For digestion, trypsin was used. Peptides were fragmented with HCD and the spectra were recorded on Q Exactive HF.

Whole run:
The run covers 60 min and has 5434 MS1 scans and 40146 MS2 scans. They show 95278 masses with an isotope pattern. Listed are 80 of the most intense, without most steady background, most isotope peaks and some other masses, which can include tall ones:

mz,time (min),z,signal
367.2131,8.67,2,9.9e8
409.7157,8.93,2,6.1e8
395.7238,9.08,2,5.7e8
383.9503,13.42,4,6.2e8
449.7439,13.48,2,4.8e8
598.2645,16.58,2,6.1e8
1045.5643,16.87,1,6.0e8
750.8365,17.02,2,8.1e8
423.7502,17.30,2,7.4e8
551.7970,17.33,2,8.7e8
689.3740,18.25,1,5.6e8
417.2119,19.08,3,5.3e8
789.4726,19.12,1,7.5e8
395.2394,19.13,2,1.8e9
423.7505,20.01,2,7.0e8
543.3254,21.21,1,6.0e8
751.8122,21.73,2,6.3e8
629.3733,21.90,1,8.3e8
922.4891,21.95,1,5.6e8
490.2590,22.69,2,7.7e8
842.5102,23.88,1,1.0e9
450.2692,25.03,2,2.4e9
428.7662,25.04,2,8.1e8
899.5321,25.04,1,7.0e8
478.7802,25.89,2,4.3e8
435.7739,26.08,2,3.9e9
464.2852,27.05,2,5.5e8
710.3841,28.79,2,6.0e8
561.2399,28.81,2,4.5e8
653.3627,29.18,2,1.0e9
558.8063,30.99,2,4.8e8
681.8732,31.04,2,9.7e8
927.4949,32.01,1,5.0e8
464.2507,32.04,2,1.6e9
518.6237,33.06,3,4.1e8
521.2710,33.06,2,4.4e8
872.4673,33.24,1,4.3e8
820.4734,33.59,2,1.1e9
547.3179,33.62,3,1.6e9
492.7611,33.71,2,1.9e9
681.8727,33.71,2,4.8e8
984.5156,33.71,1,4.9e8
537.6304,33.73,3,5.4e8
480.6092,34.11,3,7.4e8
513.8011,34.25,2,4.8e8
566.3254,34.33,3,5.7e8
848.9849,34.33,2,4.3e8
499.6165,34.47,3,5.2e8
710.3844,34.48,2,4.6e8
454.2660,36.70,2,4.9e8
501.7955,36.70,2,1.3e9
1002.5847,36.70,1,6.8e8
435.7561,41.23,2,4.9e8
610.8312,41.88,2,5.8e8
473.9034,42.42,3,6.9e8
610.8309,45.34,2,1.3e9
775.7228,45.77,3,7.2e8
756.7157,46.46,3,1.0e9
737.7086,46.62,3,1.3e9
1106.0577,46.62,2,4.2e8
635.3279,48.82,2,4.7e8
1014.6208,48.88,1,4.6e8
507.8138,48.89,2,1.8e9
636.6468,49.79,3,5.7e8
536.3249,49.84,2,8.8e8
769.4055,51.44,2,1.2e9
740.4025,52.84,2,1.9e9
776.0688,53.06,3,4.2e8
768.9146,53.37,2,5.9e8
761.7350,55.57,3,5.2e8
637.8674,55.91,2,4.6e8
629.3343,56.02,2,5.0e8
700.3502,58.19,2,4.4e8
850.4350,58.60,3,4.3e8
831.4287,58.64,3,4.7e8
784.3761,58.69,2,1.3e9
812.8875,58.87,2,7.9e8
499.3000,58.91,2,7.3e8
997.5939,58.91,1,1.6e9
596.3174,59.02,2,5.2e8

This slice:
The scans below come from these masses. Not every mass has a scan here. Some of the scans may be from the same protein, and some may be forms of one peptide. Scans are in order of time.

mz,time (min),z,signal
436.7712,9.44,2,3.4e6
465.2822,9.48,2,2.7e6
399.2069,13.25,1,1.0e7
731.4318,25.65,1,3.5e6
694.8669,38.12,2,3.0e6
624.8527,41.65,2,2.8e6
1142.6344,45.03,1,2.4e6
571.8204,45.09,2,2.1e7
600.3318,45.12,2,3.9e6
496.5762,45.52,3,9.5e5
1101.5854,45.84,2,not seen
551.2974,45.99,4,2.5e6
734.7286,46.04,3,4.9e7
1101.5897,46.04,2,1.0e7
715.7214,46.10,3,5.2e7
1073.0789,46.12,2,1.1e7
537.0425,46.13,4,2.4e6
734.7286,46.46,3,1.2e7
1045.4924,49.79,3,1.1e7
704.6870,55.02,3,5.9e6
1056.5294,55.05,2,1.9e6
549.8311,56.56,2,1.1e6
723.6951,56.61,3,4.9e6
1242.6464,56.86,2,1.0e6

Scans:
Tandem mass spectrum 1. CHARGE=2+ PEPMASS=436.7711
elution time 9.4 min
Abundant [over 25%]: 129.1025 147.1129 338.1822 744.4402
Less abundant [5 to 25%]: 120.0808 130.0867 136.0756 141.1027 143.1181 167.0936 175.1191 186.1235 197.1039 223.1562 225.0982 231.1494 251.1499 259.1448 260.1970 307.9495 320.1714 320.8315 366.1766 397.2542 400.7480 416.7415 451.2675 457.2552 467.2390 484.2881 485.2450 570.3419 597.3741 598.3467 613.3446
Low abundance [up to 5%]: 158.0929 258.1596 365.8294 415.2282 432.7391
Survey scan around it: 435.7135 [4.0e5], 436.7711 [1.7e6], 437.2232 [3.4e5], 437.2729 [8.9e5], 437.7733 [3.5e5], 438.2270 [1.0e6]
Best hit: KFISHIK
Posterior probability: 99%
Annotation:
129.1025	y1-18
338.1822	internal ISH
147.1129	y1
744.4402	y6
130.0867	y1-17
597.3741	y5
484.2881	y4
260.1970	y2
397.2542	y3
320.1714	internal ISH-18
613.3446	b5
120.0808	immonium F
451.2675	internal ISHI
259.1448	b2-17
258.1596	b2-18

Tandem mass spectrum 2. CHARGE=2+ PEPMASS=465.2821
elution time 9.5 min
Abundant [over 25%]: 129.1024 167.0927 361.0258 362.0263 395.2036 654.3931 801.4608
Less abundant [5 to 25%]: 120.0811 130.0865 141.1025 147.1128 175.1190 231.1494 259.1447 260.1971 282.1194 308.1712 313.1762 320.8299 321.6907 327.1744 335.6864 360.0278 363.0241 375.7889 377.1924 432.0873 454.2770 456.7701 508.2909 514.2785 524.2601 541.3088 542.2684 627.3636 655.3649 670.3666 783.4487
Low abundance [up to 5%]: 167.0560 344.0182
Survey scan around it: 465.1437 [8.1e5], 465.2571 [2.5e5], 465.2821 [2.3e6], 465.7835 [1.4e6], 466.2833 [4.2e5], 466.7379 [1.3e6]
Against scan 1, the neutral mass is about 57.02 Da heavier. Shared peaks include that scan's y1 and y2. Shifted by that mass: that scan's b5 to 670.3666, y3 to 454.2770, y4 to 541.3088, y5 to 654.3931, y6 to 801.4608.
Best hit: KFISH(cam)IK
Posterior probability: 90%
Annotation:
129.1024	y1-18
801.4608	y6
654.3931	y5
395.2036	internal ISH(cam)
542.2684	internal FISH(cam)
541.3088	y4
335.6864	b5^2+
147.1128	y1
327.1744	b5-17^2+
130.0865	y1-17
454.2770	y3
120.0811	immonium F
508.2909	internal ISH(cam)I
377.1924	internal ISH(cam)-18
260.1971	y2
456.7701	precursor-17^2+
259.1447	b2-17
783.4487	b6
670.3666	b5

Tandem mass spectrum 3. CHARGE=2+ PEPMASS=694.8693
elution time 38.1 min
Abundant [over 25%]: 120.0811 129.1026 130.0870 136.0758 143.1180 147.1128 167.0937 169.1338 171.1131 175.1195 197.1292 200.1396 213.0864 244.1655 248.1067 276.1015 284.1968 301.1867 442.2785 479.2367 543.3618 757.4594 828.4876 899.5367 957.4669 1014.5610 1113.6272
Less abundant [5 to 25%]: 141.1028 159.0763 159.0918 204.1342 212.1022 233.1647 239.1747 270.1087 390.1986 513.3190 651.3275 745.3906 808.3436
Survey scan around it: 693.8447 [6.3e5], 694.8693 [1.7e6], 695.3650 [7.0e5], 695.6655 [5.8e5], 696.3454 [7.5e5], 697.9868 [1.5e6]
Best hit: (cam)-M(ox)AVDAAVDGVVIR
Posterior probability: 35%
Annotation:
248.1067	a2
1014.5610	y10
175.1195	y1
276.1015	b2
543.3618	y5
828.4876	y8
1113.6272	y11
899.5367	y9
757.4594	y7
212.1022	b2-64

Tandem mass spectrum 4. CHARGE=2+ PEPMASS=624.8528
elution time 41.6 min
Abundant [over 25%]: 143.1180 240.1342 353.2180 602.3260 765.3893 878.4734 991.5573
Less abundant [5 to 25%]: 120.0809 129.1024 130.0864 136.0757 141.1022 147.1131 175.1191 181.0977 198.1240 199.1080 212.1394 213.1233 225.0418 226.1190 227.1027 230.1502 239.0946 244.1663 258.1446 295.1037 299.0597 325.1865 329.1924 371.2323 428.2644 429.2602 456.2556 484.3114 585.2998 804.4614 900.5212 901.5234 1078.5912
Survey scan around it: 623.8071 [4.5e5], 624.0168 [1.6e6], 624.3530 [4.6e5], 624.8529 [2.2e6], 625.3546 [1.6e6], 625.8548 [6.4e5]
Best hit: (cam)-LSILYPATTGR
Posterior probability: 85%
Annotation:
143.1180	a1
602.3260	y6
240.1342	b2-18
353.2180	b3-18
878.4734	y8
765.3893	y7
991.5573	y9
1078.5912	y10
258.1446	b2
175.1191	y1
136.0757	immonium Y
371.2323	b3
230.1502	a2
585.2998	y6-17
484.3114	b4

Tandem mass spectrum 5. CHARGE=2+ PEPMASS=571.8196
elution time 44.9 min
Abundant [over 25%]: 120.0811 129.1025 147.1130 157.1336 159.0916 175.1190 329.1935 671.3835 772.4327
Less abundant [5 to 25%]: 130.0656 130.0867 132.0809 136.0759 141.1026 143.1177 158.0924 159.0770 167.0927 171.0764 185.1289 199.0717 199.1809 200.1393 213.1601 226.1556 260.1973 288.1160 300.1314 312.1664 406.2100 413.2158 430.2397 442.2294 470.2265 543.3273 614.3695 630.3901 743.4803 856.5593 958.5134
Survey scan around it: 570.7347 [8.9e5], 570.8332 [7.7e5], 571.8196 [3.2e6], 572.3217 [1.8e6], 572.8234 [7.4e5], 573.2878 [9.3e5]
Best hit: ALWTGALTPGR
Posterior probability: 99%
Annotation:
159.0916	immonium W
671.3835	y7
772.4327	y8
175.1190	y1
157.1336	a2
329.1935	y3
312.1664	y3-17
430.2397	y4
543.3273	y5
614.3695	y6
958.5134	y9
185.1289	b2
159.0770	internal TG
158.0924	y1-17
413.2158	y4-17

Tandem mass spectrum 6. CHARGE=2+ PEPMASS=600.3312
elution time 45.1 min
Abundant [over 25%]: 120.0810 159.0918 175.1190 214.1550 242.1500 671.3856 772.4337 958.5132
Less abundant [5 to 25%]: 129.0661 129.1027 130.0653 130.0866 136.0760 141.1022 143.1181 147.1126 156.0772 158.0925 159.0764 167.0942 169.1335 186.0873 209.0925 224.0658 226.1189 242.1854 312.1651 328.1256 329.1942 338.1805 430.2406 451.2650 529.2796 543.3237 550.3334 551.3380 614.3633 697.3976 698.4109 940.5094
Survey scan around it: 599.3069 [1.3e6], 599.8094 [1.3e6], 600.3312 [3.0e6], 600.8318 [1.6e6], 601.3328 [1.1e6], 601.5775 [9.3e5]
Relative to scan 5, the neutral mass is about 57.02 Da heavier. The peaks in common include that scan's y1, y3, y4, y5, y6, y7, y8 and y9. Shifted by that mass: scan 5's b2 to 242.1500.
Best hit: (cam)-ALWTGALTPGR
Posterior probability: 85%
Annotation:
214.1550	a2
958.5132	y9
175.1190	y1
772.4337	y8
242.1500	b2
159.0918	immonium W
671.3856	y7
329.1942	y3
312.1651	y3-17
430.2406	y4
158.0925	y1-17
940.5094	y9-18
129.0661	b1
159.0764	internal TG
614.3633	y6
543.3237	y5
529.2796	b4

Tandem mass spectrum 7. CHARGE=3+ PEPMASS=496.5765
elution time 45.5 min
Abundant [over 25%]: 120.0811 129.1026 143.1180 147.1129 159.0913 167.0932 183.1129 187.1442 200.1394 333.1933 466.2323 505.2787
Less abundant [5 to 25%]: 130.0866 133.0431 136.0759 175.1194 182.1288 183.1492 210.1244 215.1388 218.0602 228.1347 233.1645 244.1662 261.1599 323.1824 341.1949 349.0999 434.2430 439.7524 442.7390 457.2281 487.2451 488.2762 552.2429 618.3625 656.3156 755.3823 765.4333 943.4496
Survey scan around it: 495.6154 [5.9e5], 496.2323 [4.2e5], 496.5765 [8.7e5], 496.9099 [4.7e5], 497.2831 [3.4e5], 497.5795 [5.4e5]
Best hit: TLGLC(cam)GMVWEH(cam)K
Posterior probability: 75%
Annotation:
187.1442	a2
129.1026	y1-18
147.1129	y1
159.0913	immonium W
130.0866	y1-17
244.1662	a3
133.0431	immonium C(cam)
341.1949	y2
215.1388	b2
656.3156	y4
943.4496	y7
323.1824	y2-18
349.0999	internal C(cam)GM
552.2429	y8^2+
755.3823	y5

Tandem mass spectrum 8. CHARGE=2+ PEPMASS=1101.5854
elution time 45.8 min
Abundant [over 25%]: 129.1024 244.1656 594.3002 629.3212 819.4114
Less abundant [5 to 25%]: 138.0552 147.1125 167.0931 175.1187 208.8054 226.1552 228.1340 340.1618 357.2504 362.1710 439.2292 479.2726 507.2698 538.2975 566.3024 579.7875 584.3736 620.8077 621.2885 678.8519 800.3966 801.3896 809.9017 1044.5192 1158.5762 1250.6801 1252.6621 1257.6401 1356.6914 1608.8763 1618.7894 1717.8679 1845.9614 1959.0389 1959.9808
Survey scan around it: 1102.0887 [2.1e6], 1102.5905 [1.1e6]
Best hit: VVNH(cam)SPQPQNVVFDVQIPK
Posterior probability: 65%
Annotation:
244.1656	y2
819.4114	b7
629.3212	b11^2+
594.3002	b5
129.1024	y1-18
226.1552	y2-18
1257.6401	b11
579.7875	b10^2+
507.2698	b4
1356.6914	b12
147.1125	y1
678.8519	b12^2+
809.9017	b14^2+
1618.7894	b14
584.3736	y5
362.1710	internal VFD
1608.8763	y14
566.3024	a5
1959.0389	b17
479.2726	a4
1717.8679	b15
357.2504	y3
620.8077	b11-17^2+
801.3896	b7-18
439.2292	internal PQNV
228.1340	internal VQ
340.1618	internal PQN
1158.5762	b10
538.2975	internal PQNVV
1044.5192	b9

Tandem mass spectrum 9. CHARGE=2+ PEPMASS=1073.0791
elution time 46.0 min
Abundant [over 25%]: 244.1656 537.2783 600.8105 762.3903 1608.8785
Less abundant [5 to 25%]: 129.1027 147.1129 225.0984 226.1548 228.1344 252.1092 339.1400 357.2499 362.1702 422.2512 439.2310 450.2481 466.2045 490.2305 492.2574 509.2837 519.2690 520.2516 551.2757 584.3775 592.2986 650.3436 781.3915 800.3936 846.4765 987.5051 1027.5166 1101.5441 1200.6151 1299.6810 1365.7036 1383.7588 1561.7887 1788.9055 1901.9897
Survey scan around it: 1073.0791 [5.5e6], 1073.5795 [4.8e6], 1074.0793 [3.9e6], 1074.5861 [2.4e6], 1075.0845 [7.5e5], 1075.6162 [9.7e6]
Best hit: VVNHSPQPQNVVFDVQIPK
Posterior probability: 99%
Annotation:
244.1656	y2
537.2783	b5
762.3903	b7
1608.8785	y14
600.8105	b11^2+
226.1548	y2-18
422.2512	a4
129.1027	y1-18
1383.7588	y12
450.2481	b4
584.3775	y5
1299.6810	b12
357.2499	y3
551.2757	b10^2+
147.1129	y1
1200.6151	b11
509.2837	a5
252.1092	internal NH
339.1400	internal NHS
519.2690	b5-18
439.2310	internal PQNV
650.3436	b12^2+
362.1702	internal VFD
1901.9897	b17
520.2516	b5-17
225.0984	internal HS
228.1344	internal VQ
781.3915	b14^2+
1561.7887	b14
592.2986	b11-17^2+
1788.9055	b16
846.4765	y7
490.2305	internal FDVQ
1101.5441	b10
987.5051	b9

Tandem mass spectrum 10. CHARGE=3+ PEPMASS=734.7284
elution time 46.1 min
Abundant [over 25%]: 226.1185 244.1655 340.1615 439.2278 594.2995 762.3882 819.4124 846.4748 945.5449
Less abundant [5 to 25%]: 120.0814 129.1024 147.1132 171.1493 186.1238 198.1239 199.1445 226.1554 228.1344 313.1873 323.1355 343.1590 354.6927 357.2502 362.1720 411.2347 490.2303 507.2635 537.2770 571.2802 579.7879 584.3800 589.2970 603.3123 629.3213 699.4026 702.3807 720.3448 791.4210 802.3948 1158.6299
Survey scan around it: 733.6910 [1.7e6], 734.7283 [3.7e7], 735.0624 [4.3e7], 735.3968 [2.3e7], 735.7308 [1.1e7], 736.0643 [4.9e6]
Compared with scan 9, the neutral mass is about 57.02 Da heavier. Recurring here: scan 9's y1, y2, y3, y5 and y7. Shifted by that mass, divided by the ion's charge: scan 9's b4 to 507.2635, b5 to 594.2995, b7 to 819.4124, b10^2+ to 579.7879, b11^2+ to 629.3213.
Best hit: VVNH(cam)SPQPQNVVFDVQIPK
Posterior probability: 85%
Annotation:
819.4124	b7
244.1655	y2
226.1185	internal PQ
340.1615	internal PQN
594.2995	b5
846.4748	y7
945.5449	y8
439.2278	internal PQNV
171.1493	a2
362.1720	internal VFD
490.2303	internal FDVQ
228.1344	internal VQ
629.3213	b11^2+
579.7879	b10^2+
343.1590	internal DVQ
584.3800	y5
129.1024	y1-18
198.1239	internal PQ-28
571.2802	b10-17^2+
226.1554	y2-18
199.1445	b2
357.2502	y3
507.2635	b4
699.4026	y6
791.4210	a7
313.1873	b3
120.0814	immonium F
147.1132	y1

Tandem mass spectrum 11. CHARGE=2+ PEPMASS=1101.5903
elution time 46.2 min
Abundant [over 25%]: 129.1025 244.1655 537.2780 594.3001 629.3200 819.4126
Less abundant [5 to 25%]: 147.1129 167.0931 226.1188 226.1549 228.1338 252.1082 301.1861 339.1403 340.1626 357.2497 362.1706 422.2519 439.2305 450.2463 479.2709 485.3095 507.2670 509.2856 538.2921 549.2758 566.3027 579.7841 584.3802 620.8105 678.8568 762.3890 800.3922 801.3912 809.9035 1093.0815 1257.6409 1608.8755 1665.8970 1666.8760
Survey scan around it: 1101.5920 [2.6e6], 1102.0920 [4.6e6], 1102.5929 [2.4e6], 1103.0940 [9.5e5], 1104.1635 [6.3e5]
Best hit: VVNH(cam)SPQPQNVVFDVQIPK
Posterior probability: 45%
Other contenders: (cam)-VVNHSPQPQNVVFDVQIPK, 25%
Same sequence; the site is what is uncertain.
Annotation (best match):
244.1655	y2
594.3001	b5
629.3200	b11^2+
129.1025	y1-18
819.4126	b7
226.1549	y2-18
507.2670	b4
147.1129	y1
479.2709	a4
357.2497	y3
439.2305	internal PQNV
579.7841	b10^2+
1608.8755	y14
809.9035	b14^2+
566.3027	a5
226.1188	internal PQ
228.1338	internal VQ
340.1626	internal PQN
620.8105	b11-17^2+
1093.0815	precursor-17^2+
584.3802	y5
362.1706	internal VFD
678.8568	b12^2+
485.3095	y4
1257.6409	b11

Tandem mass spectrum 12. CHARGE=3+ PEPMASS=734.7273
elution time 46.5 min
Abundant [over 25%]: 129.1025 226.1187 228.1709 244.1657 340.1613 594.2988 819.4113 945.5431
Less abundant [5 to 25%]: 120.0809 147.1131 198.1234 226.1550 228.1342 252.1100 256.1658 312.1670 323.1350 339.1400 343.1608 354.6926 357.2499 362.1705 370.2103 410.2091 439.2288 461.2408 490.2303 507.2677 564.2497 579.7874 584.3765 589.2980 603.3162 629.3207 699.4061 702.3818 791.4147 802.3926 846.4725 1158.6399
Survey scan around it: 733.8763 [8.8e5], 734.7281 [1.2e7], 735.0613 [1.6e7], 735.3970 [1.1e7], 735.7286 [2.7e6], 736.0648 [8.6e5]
Same precursor as scan 10 and at about the same time. A modification may sit on another residue here, which would move the fragments between the two sites. The peaks in common include scan 10's b11^2+, y1, y2, y3, y5, y6, y7 and y8.
Best hit: (cam)-VVNHSPQPQNVVFDVQIPK
Posterior probability: 70%
Annotation:
819.4113	b7
244.1657	y2
129.1025	a1
226.1187	internal PQ
340.1613	internal PQN
594.2988	b5
228.1709	a2
945.5431	y8
846.4725	y7
362.1705	internal VFD
490.2303	internal FDVQ
439.2288	internal PQNV
629.3207	b11^2+
507.2677	b4
410.2091	b7^2+
343.1608	internal DVQ
147.1131	y1
120.0809	immonium F
228.1342	internal VQ
584.3765	y5
357.2499	y3
256.1658	b2
339.1400	internal NHS
699.4061	y6
226.1550	y2-18
198.1234	internal PQ-28
579.7874	b10^2+
791.4147	a7
252.1100	internal NH
461.2408	internal VVFD
802.3926	b7-17
370.2103	b3

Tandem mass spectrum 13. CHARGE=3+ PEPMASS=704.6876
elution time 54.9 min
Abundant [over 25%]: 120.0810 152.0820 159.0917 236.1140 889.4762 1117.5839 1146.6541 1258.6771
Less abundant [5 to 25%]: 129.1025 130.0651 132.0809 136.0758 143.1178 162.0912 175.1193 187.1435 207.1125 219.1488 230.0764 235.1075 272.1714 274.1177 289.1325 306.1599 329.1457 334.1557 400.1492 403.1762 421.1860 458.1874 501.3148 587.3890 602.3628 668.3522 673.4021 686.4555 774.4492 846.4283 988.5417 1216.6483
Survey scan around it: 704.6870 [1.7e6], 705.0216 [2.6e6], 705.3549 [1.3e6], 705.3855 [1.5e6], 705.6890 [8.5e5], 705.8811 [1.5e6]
Best hit: FSWFVDDVEVNTATTKPR
Posterior probability: 90%
Annotation:
159.0917	immonium W
120.0810	immonium F
774.4492	y7
403.1762	b3-18
272.1714	y2
207.1125	a2
602.3628	y5
175.1193	y1
673.4021	y6
421.1860	b3
501.3148	y4
846.4283	y15^2+
235.1075	b2

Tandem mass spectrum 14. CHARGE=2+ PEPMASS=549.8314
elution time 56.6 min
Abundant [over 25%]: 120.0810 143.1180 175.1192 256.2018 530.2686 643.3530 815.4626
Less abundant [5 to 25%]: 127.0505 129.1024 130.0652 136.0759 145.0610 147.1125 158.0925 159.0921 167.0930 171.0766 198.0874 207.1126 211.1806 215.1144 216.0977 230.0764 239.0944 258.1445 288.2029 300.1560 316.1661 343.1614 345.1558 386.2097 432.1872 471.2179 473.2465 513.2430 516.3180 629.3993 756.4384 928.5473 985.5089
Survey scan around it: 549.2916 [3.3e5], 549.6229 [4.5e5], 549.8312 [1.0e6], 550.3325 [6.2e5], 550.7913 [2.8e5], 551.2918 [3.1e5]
Best hit: (cam)-LLGELLLDR
Posterior probability: 45%
Other contenders: (cam)-LLGELILDR, 45%
These differ only by I and L, which have the same mass.
Annotation (best match):
143.1180	a1
815.4626	y7
256.2018	a2
175.1192	y1
928.5473	y8
629.3993	y5
300.1560	internal LGE
158.0925	y1-17
516.3180	y4

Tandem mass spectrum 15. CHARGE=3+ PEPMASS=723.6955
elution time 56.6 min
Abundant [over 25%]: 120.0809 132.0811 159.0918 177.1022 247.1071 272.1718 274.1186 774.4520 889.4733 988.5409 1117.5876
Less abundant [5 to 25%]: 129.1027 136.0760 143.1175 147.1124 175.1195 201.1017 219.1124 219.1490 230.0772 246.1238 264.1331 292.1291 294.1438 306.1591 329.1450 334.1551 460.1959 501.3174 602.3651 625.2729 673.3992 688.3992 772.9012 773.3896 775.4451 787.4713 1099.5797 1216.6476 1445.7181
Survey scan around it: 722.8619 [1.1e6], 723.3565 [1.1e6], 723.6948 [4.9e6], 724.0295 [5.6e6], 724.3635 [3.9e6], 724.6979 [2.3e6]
Relative to scan 13, this peptide measures about 57.02 Da heavier. Recurring here: that scan's y1, y2, y4, y5, y6 and y7. Shifted by that mass: scan 13's b2 to 292.1291.
Best hit: (cam)-FSWFVDDVEVNTATTKPR
Posterior probability: 70%
Annotation:
177.1022	a1
159.0918	immonium W
274.1186	b2-18
774.4520	y7
272.1718	y2
120.0809	immonium F
292.1291	b2
602.3651	y5
264.1331	a2
460.1959	b3-18
306.1591	internal WF-28
175.1195	y1
334.1551	internal WF
673.3992	y6
501.3174	y4
1445.7181	y13
1099.5797	y10-17
772.9012	y14^2+
625.2729	b4

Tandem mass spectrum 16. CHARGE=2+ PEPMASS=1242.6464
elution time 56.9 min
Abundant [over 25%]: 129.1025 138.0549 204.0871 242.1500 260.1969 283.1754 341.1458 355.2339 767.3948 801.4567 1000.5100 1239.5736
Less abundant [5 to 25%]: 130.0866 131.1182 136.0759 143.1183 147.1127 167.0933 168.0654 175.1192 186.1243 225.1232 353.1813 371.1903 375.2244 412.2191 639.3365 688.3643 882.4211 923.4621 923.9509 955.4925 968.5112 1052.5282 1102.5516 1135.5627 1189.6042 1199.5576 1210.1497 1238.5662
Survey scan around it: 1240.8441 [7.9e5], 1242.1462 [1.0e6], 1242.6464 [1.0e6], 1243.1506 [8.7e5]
Best hit: LQLEPGKEYLIM(ox)GLDGATYDLK with an M+1 precursor
Posterior probability: 99%
Annotation:
242.1500	b2
129.1025	y1-18
260.1969	y2
767.3948	y7
355.2339	b3
283.1754	internal PGK
1000.5100	y18^2+
147.1127	y1
1052.5282	y10
688.3643	internal PGKEYL
225.1232	b2-17
1210.1497	precursor-64^2+
1135.5627	y11-64
639.3365	y5
186.1243	internal GK
353.1813	internal QLE-18
968.5112	y18-64^2+
136.0759	immonium Y
923.4621	y16^2+
371.1903	internal QLE
882.4211	y8
375.2244	y3
1199.5576	y11
130.0866	y1-17
412.2191	internal EPGK

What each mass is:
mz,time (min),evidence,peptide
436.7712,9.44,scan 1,KFISHIK
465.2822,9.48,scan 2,KFISH(cam)IK
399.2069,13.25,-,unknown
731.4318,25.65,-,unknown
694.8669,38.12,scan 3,(cam)-M(ox)AVDAAVDGVVIR (only a guess)
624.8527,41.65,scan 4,(cam)-LSILYPATTGR
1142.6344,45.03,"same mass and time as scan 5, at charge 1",ALWTGALTPGR
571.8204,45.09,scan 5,ALWTGALTPGR
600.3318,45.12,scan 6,(cam)-ALWTGALTPGR
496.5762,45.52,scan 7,TLGLC(cam)GMVWEH(cam)K (uncertain)
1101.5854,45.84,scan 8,VVNH(cam)SPQPQNVVFDVQIPK (uncertain)
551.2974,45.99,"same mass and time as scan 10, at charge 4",VVNH(cam)SPQPQNVVFDVQIPK
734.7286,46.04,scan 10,VVNH(cam)SPQPQNVVFDVQIPK
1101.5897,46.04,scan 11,VVNH(cam)SPQPQNVVFDVQIPK (only a guess)
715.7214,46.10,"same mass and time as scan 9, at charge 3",VVNHSPQPQNVVFDVQIPK
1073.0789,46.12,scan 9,VVNHSPQPQNVVFDVQIPK
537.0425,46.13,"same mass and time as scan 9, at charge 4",VVNHSPQPQNVVFDVQIPK
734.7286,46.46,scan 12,(cam)-VVNHSPQPQNVVFDVQIPK (uncertain)
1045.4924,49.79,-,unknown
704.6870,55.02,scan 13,FSWFVDDVEVNTATTKPR
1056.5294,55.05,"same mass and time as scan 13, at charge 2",FSWFVDDVEVNTATTKPR
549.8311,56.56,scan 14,(cam)-LLGELLLDR (I or L uncertain)
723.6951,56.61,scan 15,(cam)-FSWFVDDVEVNTATTKPR (uncertain)
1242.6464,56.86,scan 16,LQLEPGKEYLIM(ox)GLDGATYDLK with an M+1 precursor